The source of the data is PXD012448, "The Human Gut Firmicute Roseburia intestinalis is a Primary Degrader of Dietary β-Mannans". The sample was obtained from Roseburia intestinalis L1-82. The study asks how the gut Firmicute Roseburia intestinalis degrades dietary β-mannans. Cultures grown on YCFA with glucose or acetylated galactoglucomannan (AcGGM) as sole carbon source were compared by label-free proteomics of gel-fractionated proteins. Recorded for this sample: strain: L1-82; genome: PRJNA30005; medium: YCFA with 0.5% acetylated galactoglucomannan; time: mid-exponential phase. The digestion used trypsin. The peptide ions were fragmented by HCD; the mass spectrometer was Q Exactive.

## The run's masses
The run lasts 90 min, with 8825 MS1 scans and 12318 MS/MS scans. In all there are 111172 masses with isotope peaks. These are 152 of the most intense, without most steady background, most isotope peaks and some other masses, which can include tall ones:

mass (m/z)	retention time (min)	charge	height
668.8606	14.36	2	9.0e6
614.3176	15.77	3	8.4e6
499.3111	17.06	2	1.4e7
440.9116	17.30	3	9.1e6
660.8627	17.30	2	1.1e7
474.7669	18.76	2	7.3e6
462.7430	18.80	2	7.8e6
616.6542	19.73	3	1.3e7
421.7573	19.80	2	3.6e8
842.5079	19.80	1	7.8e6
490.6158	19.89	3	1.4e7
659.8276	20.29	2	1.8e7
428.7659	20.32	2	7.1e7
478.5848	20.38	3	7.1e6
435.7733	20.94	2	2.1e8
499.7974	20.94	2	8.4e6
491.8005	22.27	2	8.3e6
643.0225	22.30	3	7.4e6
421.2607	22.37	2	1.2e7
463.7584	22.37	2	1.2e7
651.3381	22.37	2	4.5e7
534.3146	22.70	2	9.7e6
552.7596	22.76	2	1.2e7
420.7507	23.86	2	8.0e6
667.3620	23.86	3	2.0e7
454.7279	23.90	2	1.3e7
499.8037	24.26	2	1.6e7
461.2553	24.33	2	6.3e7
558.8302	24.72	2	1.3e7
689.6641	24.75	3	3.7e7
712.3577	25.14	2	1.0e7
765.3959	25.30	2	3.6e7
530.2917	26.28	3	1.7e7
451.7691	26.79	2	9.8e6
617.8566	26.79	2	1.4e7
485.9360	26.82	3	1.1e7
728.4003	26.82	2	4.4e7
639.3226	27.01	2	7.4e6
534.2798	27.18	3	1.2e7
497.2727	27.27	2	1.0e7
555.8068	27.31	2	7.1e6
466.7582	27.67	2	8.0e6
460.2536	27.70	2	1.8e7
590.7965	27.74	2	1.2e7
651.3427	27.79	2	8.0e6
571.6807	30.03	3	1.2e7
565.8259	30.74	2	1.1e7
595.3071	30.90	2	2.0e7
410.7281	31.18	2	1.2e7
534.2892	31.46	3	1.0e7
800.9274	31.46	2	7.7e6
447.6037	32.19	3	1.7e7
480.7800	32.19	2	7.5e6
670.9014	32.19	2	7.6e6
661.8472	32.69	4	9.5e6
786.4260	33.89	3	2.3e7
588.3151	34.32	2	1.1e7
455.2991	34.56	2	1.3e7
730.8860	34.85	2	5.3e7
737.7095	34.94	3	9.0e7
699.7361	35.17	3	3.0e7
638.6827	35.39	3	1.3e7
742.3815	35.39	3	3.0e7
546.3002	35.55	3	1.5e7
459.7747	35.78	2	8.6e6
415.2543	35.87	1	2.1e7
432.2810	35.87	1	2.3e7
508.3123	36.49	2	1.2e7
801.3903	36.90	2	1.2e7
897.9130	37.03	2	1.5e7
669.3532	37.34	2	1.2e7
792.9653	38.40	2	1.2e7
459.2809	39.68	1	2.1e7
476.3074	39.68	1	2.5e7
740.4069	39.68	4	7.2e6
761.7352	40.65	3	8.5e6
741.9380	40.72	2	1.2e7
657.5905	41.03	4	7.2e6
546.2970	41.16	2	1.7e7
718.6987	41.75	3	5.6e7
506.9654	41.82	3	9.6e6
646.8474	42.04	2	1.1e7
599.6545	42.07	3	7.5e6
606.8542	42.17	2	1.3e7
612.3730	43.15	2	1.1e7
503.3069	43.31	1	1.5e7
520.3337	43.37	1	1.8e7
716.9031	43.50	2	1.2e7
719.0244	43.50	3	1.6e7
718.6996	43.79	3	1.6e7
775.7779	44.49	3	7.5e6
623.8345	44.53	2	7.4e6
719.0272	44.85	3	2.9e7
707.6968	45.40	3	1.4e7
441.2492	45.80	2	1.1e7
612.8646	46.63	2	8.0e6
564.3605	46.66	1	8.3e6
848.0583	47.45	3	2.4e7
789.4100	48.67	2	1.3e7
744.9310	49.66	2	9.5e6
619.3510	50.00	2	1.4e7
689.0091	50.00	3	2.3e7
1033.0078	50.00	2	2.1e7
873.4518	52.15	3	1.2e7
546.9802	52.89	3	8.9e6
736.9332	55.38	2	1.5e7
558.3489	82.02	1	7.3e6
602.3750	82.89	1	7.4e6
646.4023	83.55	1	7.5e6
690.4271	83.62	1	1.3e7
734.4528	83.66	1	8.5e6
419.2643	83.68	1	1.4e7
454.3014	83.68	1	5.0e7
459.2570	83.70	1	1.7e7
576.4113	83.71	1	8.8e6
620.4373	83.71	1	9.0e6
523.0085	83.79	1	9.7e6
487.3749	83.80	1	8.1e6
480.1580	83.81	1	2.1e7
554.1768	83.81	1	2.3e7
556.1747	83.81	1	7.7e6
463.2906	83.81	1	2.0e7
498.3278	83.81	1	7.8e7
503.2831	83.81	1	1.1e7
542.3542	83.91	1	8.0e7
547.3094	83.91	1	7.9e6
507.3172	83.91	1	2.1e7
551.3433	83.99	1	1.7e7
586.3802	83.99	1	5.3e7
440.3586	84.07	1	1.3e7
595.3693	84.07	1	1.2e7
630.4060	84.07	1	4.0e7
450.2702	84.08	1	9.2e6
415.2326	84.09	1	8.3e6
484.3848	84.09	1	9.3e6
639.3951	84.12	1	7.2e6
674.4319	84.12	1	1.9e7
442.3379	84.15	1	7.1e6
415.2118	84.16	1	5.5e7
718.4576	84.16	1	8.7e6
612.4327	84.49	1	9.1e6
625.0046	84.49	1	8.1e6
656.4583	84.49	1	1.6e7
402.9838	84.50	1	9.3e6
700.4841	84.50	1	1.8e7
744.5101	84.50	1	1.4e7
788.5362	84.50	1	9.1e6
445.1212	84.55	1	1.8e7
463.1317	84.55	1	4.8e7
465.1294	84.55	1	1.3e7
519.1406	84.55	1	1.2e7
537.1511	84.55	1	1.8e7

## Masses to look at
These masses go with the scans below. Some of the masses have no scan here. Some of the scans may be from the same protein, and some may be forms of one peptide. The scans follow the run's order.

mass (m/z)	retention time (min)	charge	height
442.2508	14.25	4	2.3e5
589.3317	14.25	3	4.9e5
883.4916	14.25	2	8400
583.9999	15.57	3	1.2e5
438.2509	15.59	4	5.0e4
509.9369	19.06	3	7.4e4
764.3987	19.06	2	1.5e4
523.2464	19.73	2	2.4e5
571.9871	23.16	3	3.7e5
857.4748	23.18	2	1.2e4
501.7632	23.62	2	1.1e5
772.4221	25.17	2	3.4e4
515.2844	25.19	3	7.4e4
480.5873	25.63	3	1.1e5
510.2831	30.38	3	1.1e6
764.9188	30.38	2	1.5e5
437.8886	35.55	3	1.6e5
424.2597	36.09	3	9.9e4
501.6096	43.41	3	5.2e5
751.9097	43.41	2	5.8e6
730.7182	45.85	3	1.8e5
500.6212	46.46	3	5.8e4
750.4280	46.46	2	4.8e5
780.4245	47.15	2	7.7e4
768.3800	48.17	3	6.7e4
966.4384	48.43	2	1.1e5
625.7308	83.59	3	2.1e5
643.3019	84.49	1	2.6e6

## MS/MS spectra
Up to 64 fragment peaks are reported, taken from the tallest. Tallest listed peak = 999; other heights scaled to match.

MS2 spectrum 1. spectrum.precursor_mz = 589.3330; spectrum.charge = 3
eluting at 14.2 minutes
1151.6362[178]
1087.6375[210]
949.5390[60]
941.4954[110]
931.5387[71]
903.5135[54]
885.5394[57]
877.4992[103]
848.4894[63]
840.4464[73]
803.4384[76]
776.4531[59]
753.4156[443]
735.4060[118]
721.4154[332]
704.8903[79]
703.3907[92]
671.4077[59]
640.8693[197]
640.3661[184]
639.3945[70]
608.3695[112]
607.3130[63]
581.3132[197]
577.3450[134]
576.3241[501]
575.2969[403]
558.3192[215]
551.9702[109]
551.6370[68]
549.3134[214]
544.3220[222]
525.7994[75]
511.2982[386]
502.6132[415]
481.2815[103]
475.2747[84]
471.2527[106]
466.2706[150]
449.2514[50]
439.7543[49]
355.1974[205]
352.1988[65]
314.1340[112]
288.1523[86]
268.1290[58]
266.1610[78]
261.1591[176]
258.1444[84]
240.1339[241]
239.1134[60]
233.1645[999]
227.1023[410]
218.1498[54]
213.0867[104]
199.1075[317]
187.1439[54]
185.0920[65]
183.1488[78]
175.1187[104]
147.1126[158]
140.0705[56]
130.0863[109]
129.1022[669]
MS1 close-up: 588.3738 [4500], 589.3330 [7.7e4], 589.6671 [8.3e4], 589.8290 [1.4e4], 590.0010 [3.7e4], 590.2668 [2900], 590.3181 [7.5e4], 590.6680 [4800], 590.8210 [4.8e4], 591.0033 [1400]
Peaks accounted for: 175.12 y1, 575.30 y5, 288.15 y5^2+, 703.39 y6, 352.20 y6^2+, 840.45 y7, 941.50 y8, 471.25 y8^2+, 1151.64 y10, 576.32 y10^2+, 640.37 y11^2+, 704.89 y12^2+, 753.42 y13^2+, 502.61 y13^3+, 551.64 y14^3+, 261.16 b2, 511.30 y5-CH4SO, 639.39 y6-CH4SO, 776.45 y7-CH4SO, 877.50 y8-CH4SO, 1087.64 y10-CH4SO, 544.32 y10-CH4SO^2+, 608.37 y11-CH4SO^2+, 721.42 y13-CH4SO^2+, 233.16 a2, 355.20 internal PEK, 449.25 internal PITH, 577.35 internal PITHK, 551.97 y14^3+ 13C, 640.87 y11^2+ 13C
Peptide call: IFPEKPITHKPM(+15.99)GVR
Assignment confidence: 99%
Other candidates: none in contention
Protein: Large ribosomal subunit protein uL16 (rplP, C7GCZ8)
Probable co-eluting peptide: ETTLKEM(+15.99)LAK [z=2] - 147.11 y1, 218.15 y2, 607.31 y5, 735.41 y6, 848.49 y7, 949.54 y8

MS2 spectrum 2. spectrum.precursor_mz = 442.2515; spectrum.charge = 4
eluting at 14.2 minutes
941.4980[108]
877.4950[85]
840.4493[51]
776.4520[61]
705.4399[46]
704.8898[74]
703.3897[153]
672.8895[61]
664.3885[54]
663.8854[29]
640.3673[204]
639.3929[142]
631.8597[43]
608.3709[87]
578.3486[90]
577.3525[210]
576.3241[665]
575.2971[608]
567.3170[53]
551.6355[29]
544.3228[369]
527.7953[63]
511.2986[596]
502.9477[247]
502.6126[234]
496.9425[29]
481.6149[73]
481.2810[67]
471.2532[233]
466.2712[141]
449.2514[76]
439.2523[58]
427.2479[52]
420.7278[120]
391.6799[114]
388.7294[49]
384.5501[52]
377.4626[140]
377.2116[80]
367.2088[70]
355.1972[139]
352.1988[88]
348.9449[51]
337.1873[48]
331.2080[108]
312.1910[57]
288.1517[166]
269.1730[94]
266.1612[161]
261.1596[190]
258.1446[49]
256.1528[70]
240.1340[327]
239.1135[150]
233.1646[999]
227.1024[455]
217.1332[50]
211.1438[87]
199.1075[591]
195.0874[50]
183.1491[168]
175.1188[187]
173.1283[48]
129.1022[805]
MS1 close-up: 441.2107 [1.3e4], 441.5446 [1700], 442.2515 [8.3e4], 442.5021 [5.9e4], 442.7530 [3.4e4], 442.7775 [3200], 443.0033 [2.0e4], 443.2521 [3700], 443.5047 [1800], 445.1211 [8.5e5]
Same neutral mass as scan 1, in a different charge state and at about the same time. Recurring here: that scan's y7, y8, y8^2+, y10^2+, y11^2+, y12^2+, y13^3+ and y14^3+.
Peaks accounted for: 175.12 y1, 331.21 y3, 575.30 y5, 288.15 y5^2+, 703.39 y6, 352.20 y6^2+, 840.45 y7, 420.73 y7^2+, 941.50 y8, 471.25 y8^2+, 527.80 y9^2+, 576.32 y10^2+, 384.55 y10^3+, 640.37 y11^2+, 427.25 y11^3+, 704.89 y12^2+, 502.61 y13^3+, 377.21 y13^4+, 551.64 y14^3+, 261.16 b2, 511.30 y5-CH4SO, 256.15 y5-CH4SO^2+, 639.39 y6-CH4SO, 776.45 y7-CH4SO, 388.73 y7-CH4SO^2+, 877.50 y8-CH4SO, 439.25 y8-CH4SO^2+, 544.32 y10-CH4SO^2+, 567.32 y10-H2O^2+, 608.37 y11-CH4SO^2+, 631.86 y11-NH3^2+, 672.89 y12-CH4SO^2+, 233.16 a2, 183.15 internal PI-CO, 199.11 internal PE-CO, 211.14 internal PI, 227.10 internal PE, 239.11 internal TH, 240.13 internal EK-H2O, 258.14 internal EK, 266.16 internal HK, 312.19 internal PIT, 337.19 internal PEK-H2O, 355.20 internal PEK, 367.21 internal THK, 449.25 internal PITH, 377.46 y13^4+ 13C, 502.95 y13^3+ 13C
Peptide call: IFPEKPITHKPM(+15.99)GVR
Assignment confidence: 99%
Other candidates: none in contention
Protein: Large ribosomal subunit protein uL16 (rplP, C7GCZ8)

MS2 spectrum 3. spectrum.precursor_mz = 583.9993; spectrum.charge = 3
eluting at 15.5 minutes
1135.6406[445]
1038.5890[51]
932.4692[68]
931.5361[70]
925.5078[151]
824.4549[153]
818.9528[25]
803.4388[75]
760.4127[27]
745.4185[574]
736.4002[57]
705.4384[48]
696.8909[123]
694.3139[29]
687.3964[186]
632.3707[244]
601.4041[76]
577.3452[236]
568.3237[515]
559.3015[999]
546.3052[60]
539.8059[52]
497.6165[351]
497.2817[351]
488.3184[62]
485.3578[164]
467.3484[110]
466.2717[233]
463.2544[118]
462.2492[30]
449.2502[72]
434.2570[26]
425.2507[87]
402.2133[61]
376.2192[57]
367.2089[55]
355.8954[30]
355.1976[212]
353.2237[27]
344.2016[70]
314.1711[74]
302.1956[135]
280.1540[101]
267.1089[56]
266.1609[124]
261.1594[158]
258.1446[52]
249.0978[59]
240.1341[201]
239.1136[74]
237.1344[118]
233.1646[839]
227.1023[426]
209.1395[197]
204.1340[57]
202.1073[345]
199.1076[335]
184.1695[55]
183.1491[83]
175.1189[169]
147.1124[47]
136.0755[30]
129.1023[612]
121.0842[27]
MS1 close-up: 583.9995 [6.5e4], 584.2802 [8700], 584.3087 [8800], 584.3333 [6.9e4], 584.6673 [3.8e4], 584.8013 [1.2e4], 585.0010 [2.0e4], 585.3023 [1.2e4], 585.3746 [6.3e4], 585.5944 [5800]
Against scan 2, this peptide measures about 16.00 Da lighter. The peaks in common include scan 2's b2 and y1. Shifted by that mass, divided by the ion's charge: that scan's y5 to 559.30, y5^2+ to 280.15, y6 to 687.40, y6^2+ to 344.20, y7 to 824.45.
Peaks accounted for: 175.12 y1, 462.25 y4, 559.30 y5, 280.15 y5^2+, 687.40 y6, 344.20 y6^2+, 824.45 y7, 925.51 y8, 463.25 y8^2+, 1038.59 y9, 1135.64 y10, 568.32 y10^2+, 632.37 y11^2+, 696.89 y12^2+, 745.42 y13^2+, 497.28 y13^3+, 818.95 y14^2+, 546.31 y14^3+, 261.16 b2, 233.16 a2, 199.11 internal PE-CO, 227.10 internal PE, 239.11 internal TH, 240.13 internal EK-H2O, 258.14 internal EK, 266.16 internal HK, 355.20 internal PEK, 367.21 internal THK, 449.25 internal PITH, 577.35 internal PITHK, 497.62 y13^3+ 13C
Peptide call: IFPEKPITHKPMGVR
Assignment confidence: 99%
Other candidates: none in contention
Protein: Large ribosomal subunit protein uL16 (rplP, C7GCZ8)

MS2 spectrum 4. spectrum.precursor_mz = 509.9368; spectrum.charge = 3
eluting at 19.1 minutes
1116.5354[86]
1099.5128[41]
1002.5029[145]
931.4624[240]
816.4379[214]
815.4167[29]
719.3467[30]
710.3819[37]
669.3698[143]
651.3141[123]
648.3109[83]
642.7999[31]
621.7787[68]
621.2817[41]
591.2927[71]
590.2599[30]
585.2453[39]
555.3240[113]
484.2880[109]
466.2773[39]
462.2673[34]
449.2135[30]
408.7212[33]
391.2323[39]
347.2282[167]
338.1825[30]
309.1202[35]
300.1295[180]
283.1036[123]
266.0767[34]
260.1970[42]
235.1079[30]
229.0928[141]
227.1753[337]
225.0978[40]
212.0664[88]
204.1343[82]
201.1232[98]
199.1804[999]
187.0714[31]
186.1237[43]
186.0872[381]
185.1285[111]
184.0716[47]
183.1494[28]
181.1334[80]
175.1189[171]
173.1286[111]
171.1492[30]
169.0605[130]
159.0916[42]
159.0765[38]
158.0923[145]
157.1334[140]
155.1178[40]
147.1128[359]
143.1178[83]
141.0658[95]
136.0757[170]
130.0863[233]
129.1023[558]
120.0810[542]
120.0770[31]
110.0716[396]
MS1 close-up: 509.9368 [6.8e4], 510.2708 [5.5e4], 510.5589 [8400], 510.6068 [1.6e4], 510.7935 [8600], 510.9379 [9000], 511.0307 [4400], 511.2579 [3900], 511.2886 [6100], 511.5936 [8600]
Peaks accounted for: 147.11 y1, 260.20 y2, 347.23 y3, 484.29 y4, 555.32 y5, 669.37 y6, 816.44 y7, 408.72 y7^2+, 931.46 y8, 1002.50 y9, 1116.54 y10, 651.31 y12^2+, 227.18 b2, 591.29 b11^2+, 129.10 y1-H2O, 130.09 y1-NH3, 466.28 y4-H2O, 1099.51 y10-NH3, 642.80 y12-NH3^2+, 199.18 a2, 157.13 internal LA-CO, 158.09 internal AN-CO, 159.08 internal AD-CO, 173.13 internal SI-CO, 185.13 internal LA, 186.09 internal AN, 187.07 internal AD, 201.12 internal SI, 225.10 internal HS, 229.09 internal NN, 300.13 internal ANN, 338.18 internal HSI, 110.07 imm(H), 120.08 imm(F)
Peptide call: ILANNADFNAHSIK
Assignment confidence: 99%
Other candidates: none in contention
Protein: Methyltransferase domain protein (ubiE_1, C7GHK5)

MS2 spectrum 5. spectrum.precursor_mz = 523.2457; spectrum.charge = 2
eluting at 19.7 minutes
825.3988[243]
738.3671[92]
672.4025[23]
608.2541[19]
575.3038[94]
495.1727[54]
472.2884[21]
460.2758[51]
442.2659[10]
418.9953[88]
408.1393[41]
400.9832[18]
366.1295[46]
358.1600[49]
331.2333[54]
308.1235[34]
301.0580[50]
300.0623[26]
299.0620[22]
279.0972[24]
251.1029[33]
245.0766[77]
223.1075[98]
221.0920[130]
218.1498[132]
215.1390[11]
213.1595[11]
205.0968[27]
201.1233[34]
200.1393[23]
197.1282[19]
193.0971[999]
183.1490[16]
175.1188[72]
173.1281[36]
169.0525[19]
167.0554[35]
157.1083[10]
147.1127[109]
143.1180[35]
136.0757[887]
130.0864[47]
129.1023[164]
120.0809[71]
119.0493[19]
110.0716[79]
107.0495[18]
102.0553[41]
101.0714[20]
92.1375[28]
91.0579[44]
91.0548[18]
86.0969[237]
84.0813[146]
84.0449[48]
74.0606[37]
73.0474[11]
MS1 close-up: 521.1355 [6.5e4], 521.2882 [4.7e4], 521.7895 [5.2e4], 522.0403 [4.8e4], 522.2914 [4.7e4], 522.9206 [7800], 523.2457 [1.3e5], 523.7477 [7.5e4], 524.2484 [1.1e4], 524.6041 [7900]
Peaks accounted for: 147.11 y1, 218.15 y2, 331.23 y3, 460.28 y4, 575.30 y5, 738.37 y6, 825.40 y7, 221.09 b2, 308.12 b3, 129.10 y1-H2O, 130.09 y1-NH3, 200.14 y2-H2O, 201.12 y2-NH3, 442.27 y4-H2O, 193.10 a2, 223.11 internal YS-CO, 245.08 internal DE, 251.10 internal YS, 279.10 internal YD, 358.16 internal DEL, 366.13 internal SYD, 408.14 internal YDE, 495.17 internal SYDE, 84.04 imm(E-H2O), 84.08 imm(K-NH3), 86.10 imm(L/I), 102.06 imm(E), 136.08 imm(Y)
Peptide call: GYSYDELAK
Assignment confidence: 99%
Other candidates: none in contention
Protein: Methyltransferase domain protein (ubiE_1, C7GHK5)

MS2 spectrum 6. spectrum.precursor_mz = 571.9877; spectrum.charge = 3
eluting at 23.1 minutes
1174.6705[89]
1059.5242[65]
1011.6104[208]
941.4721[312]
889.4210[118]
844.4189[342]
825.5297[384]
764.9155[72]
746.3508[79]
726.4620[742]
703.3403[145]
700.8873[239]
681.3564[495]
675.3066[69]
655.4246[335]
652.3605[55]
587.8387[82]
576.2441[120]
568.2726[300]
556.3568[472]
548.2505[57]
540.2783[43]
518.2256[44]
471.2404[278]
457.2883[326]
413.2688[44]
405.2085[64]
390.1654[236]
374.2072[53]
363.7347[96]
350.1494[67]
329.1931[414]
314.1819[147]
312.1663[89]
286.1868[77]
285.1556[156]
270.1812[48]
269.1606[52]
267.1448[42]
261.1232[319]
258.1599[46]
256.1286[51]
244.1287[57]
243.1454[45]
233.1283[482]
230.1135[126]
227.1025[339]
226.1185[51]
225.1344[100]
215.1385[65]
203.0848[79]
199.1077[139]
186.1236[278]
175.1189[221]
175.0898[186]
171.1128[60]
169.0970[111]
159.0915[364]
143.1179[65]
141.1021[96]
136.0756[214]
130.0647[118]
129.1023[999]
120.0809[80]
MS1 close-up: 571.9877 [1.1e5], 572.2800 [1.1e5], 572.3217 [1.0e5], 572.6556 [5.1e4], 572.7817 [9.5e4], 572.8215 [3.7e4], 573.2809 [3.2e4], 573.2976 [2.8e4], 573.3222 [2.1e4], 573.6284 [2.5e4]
Peaks accounted for: 175.12 y1, 329.19 y3, 457.29 y4, 556.36 y5, 655.42 y6, 726.46 y7, 363.73 y7^2+, 825.53 y8, 413.27 y8^2+, 1011.61 y9, 1174.67 y10, 587.84 y10^2+, 652.36 y11^2+, 700.89 y12^2+, 764.92 y14^2+, 186.12 b2, 243.15 b3, 314.18 b4, 540.28 b6, 703.34 b7, 889.42 b8, 1059.52 b10, 312.17 y3-NH3, 169.10 b2-NH3, 225.13 b3-H2O, 226.12 b3-NH3, 286.19 a4, 143.12 internal VA-CO, 171.11 internal VA, 199.11 internal PE-CO, 227.10 internal PE, 270.18 internal VAV, 350.15 internal YW, 390.17 internal PEY, 576.24 internal PEYW, 746.35 internal PEYWVA, 136.08 imm(Y), 159.09 imm(W)
Peptide call: GKGAPEYWVAVVKPGR
Assignment confidence: 99%
Other candidates: none in contention
Protein: Large ribosomal subunit protein uL16 (rplP, C7GCZ8)
Probable co-eluting peptide: MAPYIYTER [z=2] - 203.08 b2, 405.21 y3, 568.27 y4, 681.36 y5, 844.42 y6, 941.47 y7

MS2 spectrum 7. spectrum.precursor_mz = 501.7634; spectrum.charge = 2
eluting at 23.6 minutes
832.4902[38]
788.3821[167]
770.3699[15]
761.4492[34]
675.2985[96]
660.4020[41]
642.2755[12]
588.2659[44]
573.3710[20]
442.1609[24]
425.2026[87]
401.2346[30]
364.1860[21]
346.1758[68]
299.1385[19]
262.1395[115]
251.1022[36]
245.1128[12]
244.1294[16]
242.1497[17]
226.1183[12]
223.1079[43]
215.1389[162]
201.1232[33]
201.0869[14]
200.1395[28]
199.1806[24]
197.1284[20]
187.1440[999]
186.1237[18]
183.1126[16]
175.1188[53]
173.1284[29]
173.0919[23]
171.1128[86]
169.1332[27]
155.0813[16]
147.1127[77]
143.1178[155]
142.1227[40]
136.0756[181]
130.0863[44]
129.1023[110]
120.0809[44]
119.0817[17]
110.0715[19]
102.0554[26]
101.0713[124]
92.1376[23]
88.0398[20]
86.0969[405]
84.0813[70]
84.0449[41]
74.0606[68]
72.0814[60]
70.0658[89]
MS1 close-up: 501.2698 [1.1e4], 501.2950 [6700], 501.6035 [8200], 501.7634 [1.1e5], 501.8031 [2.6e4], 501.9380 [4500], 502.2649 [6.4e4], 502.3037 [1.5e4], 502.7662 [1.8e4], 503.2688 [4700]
Peaks accounted for: 147.11 y1, 262.14 y2, 425.20 y3, 588.27 y4, 675.30 y5, 788.38 y6, 215.14 b2, 129.10 y1-H2O, 130.09 y1-NH3, 244.13 y2-H2O, 245.11 y2-NH3, 770.37 y6-H2O, 197.13 b2-H2O, 74.06 a1, 187.14 a2, 173.13 internal LS-CO, 183.11 internal LS-H2O, 201.12 internal LS, 223.11 internal SY-CO, 251.10 internal SY, 346.18 internal LSY-H2O, 364.19 internal LSY, 442.16 internal YYD, 84.08 imm(K-NH3), 86.10 imm(L/I), 88.04 imm(D), 136.08 imm(Y)
Peptide call: TILSYYDK
Assignment confidence: 99%
Other candidates: none in contention
Protein: Methyltransferase domain protein (ubiE_1, C7GHK5)

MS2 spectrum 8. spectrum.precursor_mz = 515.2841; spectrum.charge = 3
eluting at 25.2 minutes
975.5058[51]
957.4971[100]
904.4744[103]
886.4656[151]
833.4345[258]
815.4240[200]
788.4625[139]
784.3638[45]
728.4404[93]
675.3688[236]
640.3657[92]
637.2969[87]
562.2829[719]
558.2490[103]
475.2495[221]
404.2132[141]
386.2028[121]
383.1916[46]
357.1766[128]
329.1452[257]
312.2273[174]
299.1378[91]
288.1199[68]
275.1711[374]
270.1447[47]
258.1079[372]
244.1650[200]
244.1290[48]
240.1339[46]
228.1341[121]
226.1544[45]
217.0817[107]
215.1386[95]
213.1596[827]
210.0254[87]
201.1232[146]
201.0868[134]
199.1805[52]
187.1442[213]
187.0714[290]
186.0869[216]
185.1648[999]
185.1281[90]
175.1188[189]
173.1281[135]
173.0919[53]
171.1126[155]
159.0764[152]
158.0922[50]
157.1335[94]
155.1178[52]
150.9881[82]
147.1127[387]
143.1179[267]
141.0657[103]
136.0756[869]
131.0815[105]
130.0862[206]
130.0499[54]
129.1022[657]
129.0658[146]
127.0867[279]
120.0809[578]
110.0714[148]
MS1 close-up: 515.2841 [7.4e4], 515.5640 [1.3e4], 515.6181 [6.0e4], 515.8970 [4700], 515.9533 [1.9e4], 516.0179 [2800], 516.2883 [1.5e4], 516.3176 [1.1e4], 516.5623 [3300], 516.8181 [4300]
Peaks accounted for: 147.11 y1, 275.17 y3, 404.21 y4, 475.25 y5, 562.28 y6, 675.37 y7, 833.43 y9, 904.47 y10, 975.51 y11, 213.16 b2, 312.23 b3, 640.37 b7, 129.10 y1-H2O, 130.09 y1-NH3, 201.12 y2-NH3, 386.20 y4-H2O, 815.42 y9-H2O, 886.47 y10-H2O, 957.50 y11-H2O, 185.16 a2, 129.07 internal AG, 131.08 internal GT-CO, 141.07 internal GT-H2O, 143.12 internal VA-CO, 159.08 internal GT, 171.11 internal VA, 173.09 internal EA-CO, 187.07 internal GE, 187.14 internal TL-CO, 201.09 internal EA, 215.14 internal TL, 228.13 internal VAG, 258.11 internal AGE, 288.12 internal SAE, 329.15 internal AGEA, 357.18 internal VAGE
Peptide call: VLVAGEAAGTLSAEGAK
Assignment confidence: 99%
Other candidates: none in contention
Protein: L-fuculokinase (fucK, A0AAQ2U9B3)

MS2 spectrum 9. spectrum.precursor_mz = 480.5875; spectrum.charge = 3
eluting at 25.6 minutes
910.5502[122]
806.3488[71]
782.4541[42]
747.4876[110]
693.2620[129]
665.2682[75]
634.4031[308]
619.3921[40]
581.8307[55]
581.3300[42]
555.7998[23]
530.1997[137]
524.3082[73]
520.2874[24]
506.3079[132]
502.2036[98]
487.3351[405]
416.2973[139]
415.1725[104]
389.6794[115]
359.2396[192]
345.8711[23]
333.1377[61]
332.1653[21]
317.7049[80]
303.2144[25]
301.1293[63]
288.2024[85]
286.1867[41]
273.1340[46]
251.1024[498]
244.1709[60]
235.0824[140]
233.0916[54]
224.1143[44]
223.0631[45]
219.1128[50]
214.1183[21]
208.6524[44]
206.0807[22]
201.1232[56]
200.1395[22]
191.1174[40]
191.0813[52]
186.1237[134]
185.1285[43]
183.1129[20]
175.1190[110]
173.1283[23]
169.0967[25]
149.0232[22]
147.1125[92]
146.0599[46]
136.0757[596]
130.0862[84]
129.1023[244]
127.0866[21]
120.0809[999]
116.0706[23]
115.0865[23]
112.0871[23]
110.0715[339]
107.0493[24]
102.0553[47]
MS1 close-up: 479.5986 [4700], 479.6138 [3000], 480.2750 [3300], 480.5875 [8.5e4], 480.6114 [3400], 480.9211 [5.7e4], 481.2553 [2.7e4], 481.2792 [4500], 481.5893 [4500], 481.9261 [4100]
Peaks accounted for: 147.11 y1, 303.21 y2, 416.30 y3, 208.65 y3^2+, 487.34 y4, 244.17 y4^2+, 634.40 y5, 317.70 y5^2+, 747.49 y6, 910.55 y7, 524.31 y8^2+, 581.33 y9^2+, 530.20 b4, 693.26 b5, 806.35 b6, 129.10 y1-H2O, 130.09 y1-NH3, 286.19 y2-NH3, 200.14 y3-NH3^2+, 251.10 a2, 502.20 a4, 665.27 a5, 185.13 internal AL, 191.12 internal FA-CO, 219.11 internal FA, 273.13 internal HY-CO, 301.13 internal HY, 415.17 internal YNH, 110.07 imm(H), 112.09 imm(R-NH3), 120.08 imm(F), 136.08 imm(Y), 581.83 y9^2+ 13C
Peptide call: DYNHYLFALRK
Assignment confidence: 99%
Other candidates: none in contention
Protein: Methyltransferase domain protein (ubiE_1, C7GHK5)

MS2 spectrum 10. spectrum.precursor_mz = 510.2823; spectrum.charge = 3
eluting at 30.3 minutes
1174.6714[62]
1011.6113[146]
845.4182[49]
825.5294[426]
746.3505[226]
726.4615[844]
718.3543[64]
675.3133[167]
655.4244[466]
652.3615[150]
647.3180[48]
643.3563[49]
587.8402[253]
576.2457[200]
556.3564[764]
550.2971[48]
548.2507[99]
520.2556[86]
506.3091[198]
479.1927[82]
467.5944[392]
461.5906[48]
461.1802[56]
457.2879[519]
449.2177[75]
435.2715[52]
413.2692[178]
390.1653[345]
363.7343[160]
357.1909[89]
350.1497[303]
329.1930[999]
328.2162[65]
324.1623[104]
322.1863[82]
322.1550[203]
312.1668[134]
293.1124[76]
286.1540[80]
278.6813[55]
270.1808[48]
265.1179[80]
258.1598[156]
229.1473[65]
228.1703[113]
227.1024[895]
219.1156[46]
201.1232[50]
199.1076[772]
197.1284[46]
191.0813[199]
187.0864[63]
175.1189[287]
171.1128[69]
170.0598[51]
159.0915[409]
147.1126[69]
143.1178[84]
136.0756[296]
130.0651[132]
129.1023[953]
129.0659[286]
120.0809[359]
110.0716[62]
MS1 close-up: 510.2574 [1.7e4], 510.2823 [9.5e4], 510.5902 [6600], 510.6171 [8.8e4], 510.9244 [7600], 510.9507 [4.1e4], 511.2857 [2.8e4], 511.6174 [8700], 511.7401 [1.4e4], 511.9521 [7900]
Against scan 6, this peptide measures about 185.12 Da lighter. Recurring here: scan 6's y7, y7^2+, y8, y8^2+, y9, y10, y10^2+ and y11^2+. Shifted by that mass: that scan's b4 to 129.07 (b2 here).
Peaks accounted for: 175.12 y1, 329.19 y3, 457.29 y4, 229.15 y4^2+, 556.36 y5, 278.68 y5^2+, 655.42 y6, 328.22 y6^2+, 726.46 y7, 363.73 y7^2+, 825.53 y8, 413.27 y8^2+, 1011.61 y9, 506.31 y9^2+, 1174.67 y10, 587.84 y10^2+, 652.36 y11^2+, 467.59 y12^3+, 129.07 b2, 312.17 y3-NH3, 643.36 y11-H2O^2+, 143.12 internal VA-CO, 171.11 internal VA, 199.11 internal PE-CO, 227.10 internal PE, 228.17 internal VK, 258.16 internal WV-CO, 265.12 internal EY-CO, 270.18 internal VAV, 286.15 internal WV, 293.11 internal EY, 322.16 internal YW-CO, 350.15 internal YW, 357.19 internal WVA, 390.17 internal PEY, 449.22 internal YWV, 461.18 internal EYW-H2O, 479.19 internal EYW, 520.26 internal YWVA, 576.25 internal PEYW, 675.31 internal PEYWV, 746.35 internal PEYWVA, 136.08 imm(Y), 159.09 imm(W)
Peptide call: GAPEYWVAVVKPGR
Assignment confidence: 99%
Other candidates: none in contention
Protein: Large ribosomal subunit protein uL16 (rplP, C7GCZ8)

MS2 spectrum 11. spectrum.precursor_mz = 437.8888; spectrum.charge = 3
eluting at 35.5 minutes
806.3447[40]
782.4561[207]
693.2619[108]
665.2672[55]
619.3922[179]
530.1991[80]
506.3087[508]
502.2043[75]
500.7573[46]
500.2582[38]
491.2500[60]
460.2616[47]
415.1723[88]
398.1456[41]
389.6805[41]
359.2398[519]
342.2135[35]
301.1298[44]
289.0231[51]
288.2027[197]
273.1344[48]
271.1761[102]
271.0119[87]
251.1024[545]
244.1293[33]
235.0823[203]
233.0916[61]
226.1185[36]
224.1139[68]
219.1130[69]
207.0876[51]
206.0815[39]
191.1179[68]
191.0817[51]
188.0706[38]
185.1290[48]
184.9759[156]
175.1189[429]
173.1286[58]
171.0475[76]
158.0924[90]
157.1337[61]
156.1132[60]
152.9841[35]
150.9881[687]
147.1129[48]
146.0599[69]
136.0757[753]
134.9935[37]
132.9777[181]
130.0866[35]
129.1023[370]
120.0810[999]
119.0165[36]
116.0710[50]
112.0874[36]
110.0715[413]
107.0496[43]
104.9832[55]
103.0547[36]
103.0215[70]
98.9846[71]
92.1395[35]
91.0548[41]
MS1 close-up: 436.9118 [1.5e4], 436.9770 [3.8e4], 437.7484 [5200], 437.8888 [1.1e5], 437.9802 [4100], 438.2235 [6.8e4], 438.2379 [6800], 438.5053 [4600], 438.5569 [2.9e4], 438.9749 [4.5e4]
Compared with scan 9, the neutral mass is about 128.10 Da lighter. The peaks in common include that scan's b4, b5 and b6. Moved by the same mass: scan 9's y2 to 175.12 (y1 here), y3 to 288.20 (y2 here), y4 to 359.24 (y3 here), y5 to 506.31 (y4 here), y6 to 619.39 (y5 here).
Peaks accounted for: 175.12 y1, 288.20 y2, 359.24 y3, 506.31 y4, 619.39 y5, 782.46 y6, 460.26 y7^2+, 530.20 b4, 693.26 b5, 806.34 b6, 158.09 y1-NH3, 271.18 y2-NH3, 342.21 y3-NH3, 251.10 a2, 502.20 a4, 665.27 a5, 157.13 internal AL-CO, 185.13 internal AL, 191.12 internal FA-CO, 219.11 internal FA, 273.13 internal HY-CO, 301.13 internal HY, 415.17 internal YNH, 110.07 imm(H), 112.09 imm(R-NH3), 120.08 imm(F), 136.08 imm(Y)
Peptide call: DYNHYLFALR
Assignment confidence: 99%
Other candidates: none in contention
Protein: Methyltransferase domain protein (ubiE_1, C7GHK5)

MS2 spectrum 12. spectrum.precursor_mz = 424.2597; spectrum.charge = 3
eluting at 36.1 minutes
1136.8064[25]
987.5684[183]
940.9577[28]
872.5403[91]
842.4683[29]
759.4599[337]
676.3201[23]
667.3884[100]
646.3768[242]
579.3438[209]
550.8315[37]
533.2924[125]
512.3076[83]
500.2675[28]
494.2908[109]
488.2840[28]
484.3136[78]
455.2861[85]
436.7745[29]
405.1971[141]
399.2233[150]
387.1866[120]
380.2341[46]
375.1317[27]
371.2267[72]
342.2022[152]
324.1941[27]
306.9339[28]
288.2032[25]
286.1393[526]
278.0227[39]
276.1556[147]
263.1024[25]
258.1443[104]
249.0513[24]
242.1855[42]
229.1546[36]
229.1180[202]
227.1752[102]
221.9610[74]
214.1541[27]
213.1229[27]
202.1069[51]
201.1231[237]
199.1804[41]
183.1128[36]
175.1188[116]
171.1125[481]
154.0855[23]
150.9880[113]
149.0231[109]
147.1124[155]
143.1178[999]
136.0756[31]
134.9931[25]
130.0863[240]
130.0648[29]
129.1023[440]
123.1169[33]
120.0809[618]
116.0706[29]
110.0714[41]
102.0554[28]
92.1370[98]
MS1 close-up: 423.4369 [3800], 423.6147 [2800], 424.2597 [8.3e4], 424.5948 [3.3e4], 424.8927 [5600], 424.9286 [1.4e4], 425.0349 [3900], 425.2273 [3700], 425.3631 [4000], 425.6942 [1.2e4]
Peaks accounted for: 147.11 y1, 276.16 y2, 405.20 y3, 533.29 y4, 646.38 y5, 759.46 y6, 380.23 y6^2+, 872.54 y7, 436.77 y7^2+, 987.57 y8, 494.29 y8^2+, 550.83 y9^2+, 579.34 y10^2+, 171.11 b2, 399.22 b4, 512.31 b5, 129.10 y1-H2O, 130.09 y1-NH3, 258.14 y2-H2O, 387.19 y3-H2O, 371.23 y6-H2O^2+, 143.12 a2, 484.31 a5, 199.18 internal IL-CO, 201.12 internal LD-CO, 227.18 internal IL, 229.12 internal LD, 242.19 internal LK, 286.14 internal GLD, 342.20 internal LDI, 455.29 internal LDIL, 500.27 internal LKEE, 102.06 imm(E)
Peptide call: IGLDILLKEEK
Assignment confidence: 99%
Other candidates: none in contention
Protein: L-fuculokinase (fucK, A0AAQ2U9B3)

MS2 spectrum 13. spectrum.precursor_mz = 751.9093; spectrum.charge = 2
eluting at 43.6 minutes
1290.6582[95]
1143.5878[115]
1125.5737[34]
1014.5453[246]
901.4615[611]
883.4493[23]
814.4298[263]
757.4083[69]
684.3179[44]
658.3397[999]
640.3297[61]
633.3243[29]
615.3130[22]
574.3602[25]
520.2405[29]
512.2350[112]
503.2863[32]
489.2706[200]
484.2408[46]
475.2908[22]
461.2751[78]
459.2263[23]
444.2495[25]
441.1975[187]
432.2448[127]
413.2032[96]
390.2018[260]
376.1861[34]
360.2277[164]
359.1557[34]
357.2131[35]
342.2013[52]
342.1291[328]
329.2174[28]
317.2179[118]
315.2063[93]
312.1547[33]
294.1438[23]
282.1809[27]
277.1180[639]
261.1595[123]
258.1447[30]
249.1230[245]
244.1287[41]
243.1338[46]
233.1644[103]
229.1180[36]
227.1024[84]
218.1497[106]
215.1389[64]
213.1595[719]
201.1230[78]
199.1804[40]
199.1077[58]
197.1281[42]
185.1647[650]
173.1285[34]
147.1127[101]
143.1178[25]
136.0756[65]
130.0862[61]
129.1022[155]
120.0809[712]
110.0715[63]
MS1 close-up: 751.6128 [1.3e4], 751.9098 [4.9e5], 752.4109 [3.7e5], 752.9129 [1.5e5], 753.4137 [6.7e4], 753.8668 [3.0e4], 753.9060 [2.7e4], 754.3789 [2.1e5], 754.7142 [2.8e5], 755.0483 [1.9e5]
Peaks accounted for: 147.11 y1, 218.15 y2, 317.22 y3, 432.24 y4, 658.34 y6, 757.41 y7, 814.43 y8, 901.46 y9, 1014.55 y10, 1143.59 y11, 1290.66 y12, 213.16 b2, 360.23 b3, 489.27 b4, 129.10 y1-H2O, 130.09 y1-NH3, 201.12 y2-NH3, 640.33 y6-H2O, 883.45 y9-H2O, 1125.57 y11-H2O, 185.16 a2, 461.28 a4, 197.13 internal VP, 199.11 internal PE-CO, 215.14 internal EI-CO, 227.10 internal PE, 233.16 internal LF-CO, 243.13 internal EI, 244.13 internal SGV, 249.12 internal FE-CO, 258.14 internal ISG, 261.16 internal LF, 277.12 internal FE, 342.13 internal PED, 357.21 internal ISGV, 390.20 internal LFE, 441.20 internal VPED, 503.29 internal LFEI, 512.24 internal PEDVA, 120.08 imm(F)
Peptide call: VLFEISGVPEDVAK
Assignment confidence: 99%
Other candidates: none in contention
Protein: Large ribosomal subunit protein uL16 (rplP, C7GCZ8)

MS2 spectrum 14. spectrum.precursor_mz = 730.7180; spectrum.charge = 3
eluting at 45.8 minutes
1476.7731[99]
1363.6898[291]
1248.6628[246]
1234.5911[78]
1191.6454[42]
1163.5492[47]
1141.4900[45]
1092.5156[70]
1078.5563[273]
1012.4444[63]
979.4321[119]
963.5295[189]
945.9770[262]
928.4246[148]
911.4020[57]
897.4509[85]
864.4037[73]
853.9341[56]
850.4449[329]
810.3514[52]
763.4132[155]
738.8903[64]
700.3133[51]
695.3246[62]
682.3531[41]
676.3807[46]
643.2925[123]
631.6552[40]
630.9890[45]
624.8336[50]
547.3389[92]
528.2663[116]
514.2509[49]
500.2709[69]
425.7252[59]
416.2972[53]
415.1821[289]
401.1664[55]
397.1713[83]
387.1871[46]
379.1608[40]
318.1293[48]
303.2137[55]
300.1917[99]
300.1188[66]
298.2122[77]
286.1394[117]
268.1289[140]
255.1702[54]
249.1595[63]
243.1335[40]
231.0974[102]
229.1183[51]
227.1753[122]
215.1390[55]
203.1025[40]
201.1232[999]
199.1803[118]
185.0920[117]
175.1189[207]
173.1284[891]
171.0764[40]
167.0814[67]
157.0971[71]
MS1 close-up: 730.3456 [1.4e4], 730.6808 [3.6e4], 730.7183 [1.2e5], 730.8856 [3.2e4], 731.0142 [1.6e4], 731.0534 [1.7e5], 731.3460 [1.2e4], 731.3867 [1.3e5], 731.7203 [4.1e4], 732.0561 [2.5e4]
Peaks accounted for: 175.12 y1, 303.21 y2, 416.30 y3, 547.34 y4, 676.38 y5, 763.41 y6, 850.44 y7, 425.73 y7^2+, 963.53 y8, 1078.56 y9, 1191.65 y10, 1248.66 y11, 624.83 y11^2+, 1363.69 y12, 682.35 y12^2+, 1476.77 y13, 738.89 y13^2+, 853.93 y15^2+, 897.45 y16^2+, 945.98 y17^2+, 630.99 y17^3+, 201.12 b2, 300.19 b3, 173.13 a2, 157.10 internal PS-CO, 167.08 internal PS-H2O, 185.09 internal PS, 203.10 internal TE-CO, 215.14 internal EI-CO, 229.12 internal ID, 231.10 internal TE, 243.13 internal EI, 268.13 internal PST-H2O, 286.14 internal PST, 300.12 internal STE-H2O, 318.13 internal STE, 401.17 internal DGLD, 415.18 internal PSTE, 528.27 internal PSTEI, 643.29 internal PSTEID
Peptide call: SLVPSTEIDGLDISSEMLKR
Assignment confidence: 99%
Other candidates: none in contention
Protein: Methyltransferase domain protein (ubiE_1, C7GHK5)

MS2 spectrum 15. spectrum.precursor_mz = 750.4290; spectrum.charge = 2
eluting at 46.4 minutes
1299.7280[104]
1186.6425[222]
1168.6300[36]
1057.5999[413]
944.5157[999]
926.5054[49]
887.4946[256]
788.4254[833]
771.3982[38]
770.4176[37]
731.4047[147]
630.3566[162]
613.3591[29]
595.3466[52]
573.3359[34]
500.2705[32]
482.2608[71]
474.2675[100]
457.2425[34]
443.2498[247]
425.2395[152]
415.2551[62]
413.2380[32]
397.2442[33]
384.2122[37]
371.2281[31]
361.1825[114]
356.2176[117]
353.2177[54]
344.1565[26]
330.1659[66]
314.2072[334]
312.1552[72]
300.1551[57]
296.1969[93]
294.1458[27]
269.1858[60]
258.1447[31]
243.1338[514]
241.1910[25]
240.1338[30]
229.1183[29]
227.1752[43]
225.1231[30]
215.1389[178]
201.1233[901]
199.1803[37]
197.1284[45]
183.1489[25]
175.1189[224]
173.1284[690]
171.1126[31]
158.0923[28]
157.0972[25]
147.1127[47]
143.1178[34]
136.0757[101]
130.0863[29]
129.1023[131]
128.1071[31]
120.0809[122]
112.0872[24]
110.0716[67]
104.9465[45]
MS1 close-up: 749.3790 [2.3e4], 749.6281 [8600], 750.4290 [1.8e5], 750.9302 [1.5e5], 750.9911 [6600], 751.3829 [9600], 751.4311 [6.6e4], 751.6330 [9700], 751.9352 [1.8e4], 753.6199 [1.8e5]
Peaks accounted for: 175.12 y1, 361.18 y3, 474.27 y4, 573.34 y5, 630.36 y6, 731.40 y7, 788.43 y8, 887.49 y9, 944.52 y10, 1057.60 y11, 1186.64 y12, 1299.73 y13, 201.12 b2, 314.21 b3, 443.25 b4, 613.36 b6, 158.09 y1-NH3, 344.16 y3-NH3, 457.24 y4-NH3, 770.42 y8-H2O, 771.40 y8-NH3, 926.51 y10-H2O, 1168.63 y12-H2O, 296.20 b3-H2O, 425.24 b4-H2O, 595.35 b6-H2O, 173.13 a2, 415.26 a4, 129.10 internal GV-CO, 143.12 internal LG-CO, 157.10 internal GV, 171.11 internal LG, 199.18 internal IL-CO, 215.14 internal LE-CO, 225.12 internal LE-H2O, 227.18 internal IL, 240.13 internal VGT-H2O, 243.13 internal LE, 258.14 internal VGT, 300.16 internal ELG, 356.22 internal ILE, 371.23 internal TGVL, 413.24 internal LELG, 112.09 imm(R-NH3)
Peptide call: SILELGVGTGVLGER
Assignment confidence: 99%
Other candidates: none in contention
Protein: Methyltransferase domain protein (ubiE_1, C7GHK5)

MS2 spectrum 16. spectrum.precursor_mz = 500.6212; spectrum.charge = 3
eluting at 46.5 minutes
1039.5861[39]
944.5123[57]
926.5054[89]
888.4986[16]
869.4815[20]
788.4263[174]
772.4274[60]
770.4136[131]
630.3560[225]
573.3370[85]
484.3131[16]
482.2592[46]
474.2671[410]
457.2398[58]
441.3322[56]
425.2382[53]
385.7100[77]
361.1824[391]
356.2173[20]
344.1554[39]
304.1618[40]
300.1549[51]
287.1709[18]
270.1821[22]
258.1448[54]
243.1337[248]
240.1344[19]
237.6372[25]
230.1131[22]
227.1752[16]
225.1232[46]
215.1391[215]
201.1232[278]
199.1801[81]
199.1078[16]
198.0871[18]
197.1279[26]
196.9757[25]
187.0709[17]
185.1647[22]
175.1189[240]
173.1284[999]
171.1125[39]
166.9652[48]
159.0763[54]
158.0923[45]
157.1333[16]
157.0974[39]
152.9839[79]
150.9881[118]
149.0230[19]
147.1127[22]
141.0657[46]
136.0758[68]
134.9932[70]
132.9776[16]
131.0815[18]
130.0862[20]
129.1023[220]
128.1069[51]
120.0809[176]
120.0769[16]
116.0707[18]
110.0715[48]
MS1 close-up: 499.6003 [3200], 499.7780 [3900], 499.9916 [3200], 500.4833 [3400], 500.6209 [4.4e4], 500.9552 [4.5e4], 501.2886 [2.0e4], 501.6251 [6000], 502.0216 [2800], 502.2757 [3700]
The same neutral mass as scan 15, in a different charge state and at about the same time. Recurring here: that scan's b2, y1, y3, y4, y5, y6, y8 and y10.
Peaks accounted for: 175.12 y1, 304.16 y2, 361.18 y3, 474.27 y4, 237.64 y4^2+, 573.34 y5, 287.17 y5^2+, 630.36 y6, 788.43 y8, 944.51 y10, 201.12 b2, 158.09 y1-NH3, 344.16 y3-NH3, 457.24 y4-NH3, 770.41 y8-H2O, 385.71 y8-H2O^2+, 869.48 y9-H2O, 926.51 y10-H2O, 1039.59 y11-H2O, 425.24 b4-H2O, 173.13 a2, 129.10 internal GV-CO, 131.08 internal GT-CO, 141.07 internal GT-H2O, 157.10 internal GV, 159.08 internal GT, 171.11 internal LG, 187.07 internal GE, 199.18 internal IL-CO, 215.14 internal LE-CO, 225.12 internal LE-H2O, 227.18 internal IL, 240.13 internal VGT-H2O, 243.13 internal LE, 258.14 internal VGT, 270.18 internal LGV, 300.15 internal ELG, 356.22 internal ILE
Peptide call: SILELGVGTGVLGER
Assignment confidence: 99%
Other candidates: none in contention
Protein: Methyltransferase domain protein (ubiE_1, C7GHK5)

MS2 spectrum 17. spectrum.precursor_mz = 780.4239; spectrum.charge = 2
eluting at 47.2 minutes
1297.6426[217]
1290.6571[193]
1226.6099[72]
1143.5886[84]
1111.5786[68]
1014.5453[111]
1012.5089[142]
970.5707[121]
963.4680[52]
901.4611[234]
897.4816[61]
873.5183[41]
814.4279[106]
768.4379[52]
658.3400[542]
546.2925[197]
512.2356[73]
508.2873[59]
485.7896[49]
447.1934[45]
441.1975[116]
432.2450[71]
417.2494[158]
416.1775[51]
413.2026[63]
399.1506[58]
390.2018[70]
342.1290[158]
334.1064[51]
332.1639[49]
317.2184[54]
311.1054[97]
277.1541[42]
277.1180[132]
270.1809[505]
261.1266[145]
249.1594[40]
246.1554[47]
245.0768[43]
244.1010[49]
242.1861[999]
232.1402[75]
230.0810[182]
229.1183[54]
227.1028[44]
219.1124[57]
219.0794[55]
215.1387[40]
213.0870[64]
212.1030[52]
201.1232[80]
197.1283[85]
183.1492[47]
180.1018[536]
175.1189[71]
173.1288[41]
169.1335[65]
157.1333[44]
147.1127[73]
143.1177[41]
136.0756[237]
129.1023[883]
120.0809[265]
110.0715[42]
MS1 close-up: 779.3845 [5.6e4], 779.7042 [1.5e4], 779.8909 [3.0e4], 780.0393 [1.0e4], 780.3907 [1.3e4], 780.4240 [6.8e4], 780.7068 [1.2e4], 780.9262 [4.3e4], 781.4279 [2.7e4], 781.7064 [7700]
Compared with scan 13, the neutral mass is about 57.03 Da heavier. Recurring here: that scan's y3, y4, y6, y8, y9, y10, y11 and y12. Moved by the same mass: that scan's b2 to 270.18, b3 to 417.25, b4 to 546.29.
Peaks accounted for: 147.11 y1, 317.22 y3, 432.25 y4, 658.34 y6, 814.43 y8, 901.46 y9, 1014.55 y10, 1143.59 y11, 1290.66 y12, 270.18 b2, 417.25 b3, 546.29 b4, 201.12 y2-NH3, 129.10 a1, 242.19 a2, 169.13 internal VP-CO, 197.13 internal VP, 227.10 internal PE, 245.08 internal ED, 277.12 internal FE, 342.13 internal PED, 390.20 internal LFE, 441.20 internal VPED, 512.24 internal PEDVA, 120.08 imm(F)
Peptide call: (+57.02)-VLFEISGVPEDVAK
Assignment confidence: 70%
Other candidates: none in contention
Protein: Large ribosomal subunit protein uL16 (rplP, C7GCZ8), if the peptide is right

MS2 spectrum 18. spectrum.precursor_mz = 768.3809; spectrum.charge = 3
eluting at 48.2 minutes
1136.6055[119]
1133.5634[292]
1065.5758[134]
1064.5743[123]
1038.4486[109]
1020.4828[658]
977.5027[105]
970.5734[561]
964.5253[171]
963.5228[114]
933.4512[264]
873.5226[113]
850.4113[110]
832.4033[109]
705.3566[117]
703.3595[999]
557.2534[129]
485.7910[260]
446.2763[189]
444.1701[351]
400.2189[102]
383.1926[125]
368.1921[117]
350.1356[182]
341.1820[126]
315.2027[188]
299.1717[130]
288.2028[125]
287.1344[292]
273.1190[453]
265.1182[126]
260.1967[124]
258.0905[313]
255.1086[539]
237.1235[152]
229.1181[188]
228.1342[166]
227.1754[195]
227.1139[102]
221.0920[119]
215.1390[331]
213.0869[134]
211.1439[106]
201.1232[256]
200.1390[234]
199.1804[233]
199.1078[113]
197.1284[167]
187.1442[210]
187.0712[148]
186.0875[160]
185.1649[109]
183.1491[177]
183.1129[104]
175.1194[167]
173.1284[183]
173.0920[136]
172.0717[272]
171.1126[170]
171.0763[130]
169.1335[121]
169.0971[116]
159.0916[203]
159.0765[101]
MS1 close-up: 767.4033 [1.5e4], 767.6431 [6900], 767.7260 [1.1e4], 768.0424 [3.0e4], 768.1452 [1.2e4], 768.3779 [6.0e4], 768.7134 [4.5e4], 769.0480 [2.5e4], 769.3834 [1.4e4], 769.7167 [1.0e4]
Peaks accounted for: 260.20 y2, 446.28 y3, 703.36 y5, 832.40 y6, 933.45 y7, 1020.48 y8, 1133.56 y9, 172.07 b2, 273.12 b3, 255.11 b3-H2O, 368.19 b4-H2O, 1038.45 b10-H2O, 350.14 internal YGE, 444.17 internal PC(+57.02)W, 557.25 internal PC(+57.02)WI, 159.09 imm(W)
Peptide call: GNTITYGEYGIISTEPC(+57.02)WIK via the M+1 peak
Assignment confidence: 90%
Other candidates: none in contention
Protein: Large ribosomal subunit protein uL16 (rplP, C7GCZ8)

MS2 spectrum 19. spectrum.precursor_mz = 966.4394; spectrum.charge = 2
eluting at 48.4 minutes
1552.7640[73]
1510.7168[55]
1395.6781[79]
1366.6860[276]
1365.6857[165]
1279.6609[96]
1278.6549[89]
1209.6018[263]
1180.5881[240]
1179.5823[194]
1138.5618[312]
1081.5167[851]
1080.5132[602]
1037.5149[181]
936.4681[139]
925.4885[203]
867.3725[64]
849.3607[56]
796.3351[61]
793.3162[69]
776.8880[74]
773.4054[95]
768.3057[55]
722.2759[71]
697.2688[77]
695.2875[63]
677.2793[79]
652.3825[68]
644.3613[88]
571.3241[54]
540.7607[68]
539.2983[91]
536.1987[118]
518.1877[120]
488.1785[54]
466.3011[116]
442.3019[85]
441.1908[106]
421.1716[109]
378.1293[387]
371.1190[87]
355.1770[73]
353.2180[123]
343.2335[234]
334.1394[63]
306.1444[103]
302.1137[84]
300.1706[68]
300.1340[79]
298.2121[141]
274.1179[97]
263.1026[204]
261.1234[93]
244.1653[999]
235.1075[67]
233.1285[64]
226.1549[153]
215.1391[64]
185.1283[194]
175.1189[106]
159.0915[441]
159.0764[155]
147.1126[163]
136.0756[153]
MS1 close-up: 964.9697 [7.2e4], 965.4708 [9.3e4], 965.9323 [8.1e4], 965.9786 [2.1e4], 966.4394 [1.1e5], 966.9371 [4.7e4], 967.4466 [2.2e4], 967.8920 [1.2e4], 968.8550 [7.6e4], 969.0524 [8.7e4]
Peaks accounted for: 147.11 y1, 244.17 y2, 343.23 y3, 442.30 y4, 644.36 y6, 773.41 y7, 936.47 y8, 1037.51 y9, 1138.56 y10, 1209.60 y11, 1395.68 y12, 1510.72 y13, 159.08 b2, 306.14 b3, 421.17 b4, 536.20 b5, 722.28 b6, 793.32 b7, 226.15 y2-H2O, 518.19 b5-H2O, 235.11 internal FD-CO, 263.10 internal FD, 274.12 internal DW-CO, 302.11 internal DW, 334.14 internal AFD, 378.13 internal FDD, 488.18 internal DDWA, 136.08 imm(Y), 159.09 imm(W)
Peptide call: SAFDDWATTYESDVVPK via the M+1 peak
Assignment confidence: 99%
Other candidates: none in contention
Protein: Methyltransferase domain protein (ubiE_1, C7GHK5)

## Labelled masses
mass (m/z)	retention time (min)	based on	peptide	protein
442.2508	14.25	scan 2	IFPEKPITHKPM(+15.99)GVR	rplP
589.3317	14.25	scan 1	IFPEKPITHKPM(+15.99)GVR	rplP
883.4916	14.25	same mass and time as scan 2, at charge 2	IFPEKPITHKPM(+15.99)GVR	rplP
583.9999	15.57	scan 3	IFPEKPITHKPMGVR	rplP
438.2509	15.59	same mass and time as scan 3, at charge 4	IFPEKPITHKPMGVR	rplP
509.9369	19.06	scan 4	ILANNADFNAHSIK	Methyltransferase domain protein (C7GHK5)
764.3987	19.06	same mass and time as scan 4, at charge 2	ILANNADFNAHSIK	Methyltransferase domain protein (C7GHK5)
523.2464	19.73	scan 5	GYSYDELAK	Methyltransferase domain protein (C7GHK5)
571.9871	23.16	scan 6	GKGAPEYWVAVVKPGR	rplP
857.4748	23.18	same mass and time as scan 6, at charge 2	GKGAPEYWVAVVKPGR	rplP
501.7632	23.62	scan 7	TILSYYDK	Methyltransferase domain protein (C7GHK5)
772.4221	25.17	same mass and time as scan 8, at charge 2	VLVAGEAAGTLSAEGAK	fucK
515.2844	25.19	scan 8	VLVAGEAAGTLSAEGAK	fucK
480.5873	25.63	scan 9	DYNHYLFALRK	Methyltransferase domain protein (C7GHK5)
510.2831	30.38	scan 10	GAPEYWVAVVKPGR	rplP
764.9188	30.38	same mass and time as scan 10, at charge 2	GAPEYWVAVVKPGR	rplP
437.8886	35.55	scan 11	DYNHYLFALR	Methyltransferase domain protein (C7GHK5)
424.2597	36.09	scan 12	IGLDILLKEEK	fucK
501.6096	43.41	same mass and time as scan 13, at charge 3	VLFEISGVPEDVAK	rplP
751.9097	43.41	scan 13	VLFEISGVPEDVAK	rplP
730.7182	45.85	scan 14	SLVPSTEIDGLDISSEMLKR	Methyltransferase domain protein (C7GHK5)
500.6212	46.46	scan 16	SILELGVGTGVLGER	Methyltransferase domain protein (C7GHK5)
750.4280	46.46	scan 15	SILELGVGTGVLGER	Methyltransferase domain protein (C7GHK5)
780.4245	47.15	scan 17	(+57.02)-VLFEISGVPEDVAK (uncertain)	rplP, if the peptide is right
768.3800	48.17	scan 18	GNTITYGEYGIISTEPC(+57.02)WIK via the M+1 peak	rplP
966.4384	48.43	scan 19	SAFDDWATTYESDVVPK via the M+1 peak	Methyltransferase domain protein (C7GHK5)
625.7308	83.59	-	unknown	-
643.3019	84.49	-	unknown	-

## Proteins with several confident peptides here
- Scans 1, 2, 3, 6, 10, 13 and 18: 5 peptides of Large ribosomal subunit protein uL16 (rplP, C7GCZ8). These scans cover residues 24-43, 68-82 and 86-115 of its 145 residues. Scan 17 may belong here too.
- Scans 4, 5, 7, 9, 11, 14, 15, 16 and 19: 8 peptides of Methyltransferase domain protein (ubiE_1, C7GHK5). These scans cover residues 9-25, 30-46, 52-66, 69-88, 155-168 and 205-215 of its 217 residues.
- Scans 8 and 12: 2 peptides of L-fuculokinase (fucK, A0AAQ2U9B3). These scans cover residues 222-238 and 411-421 of its 533 residues.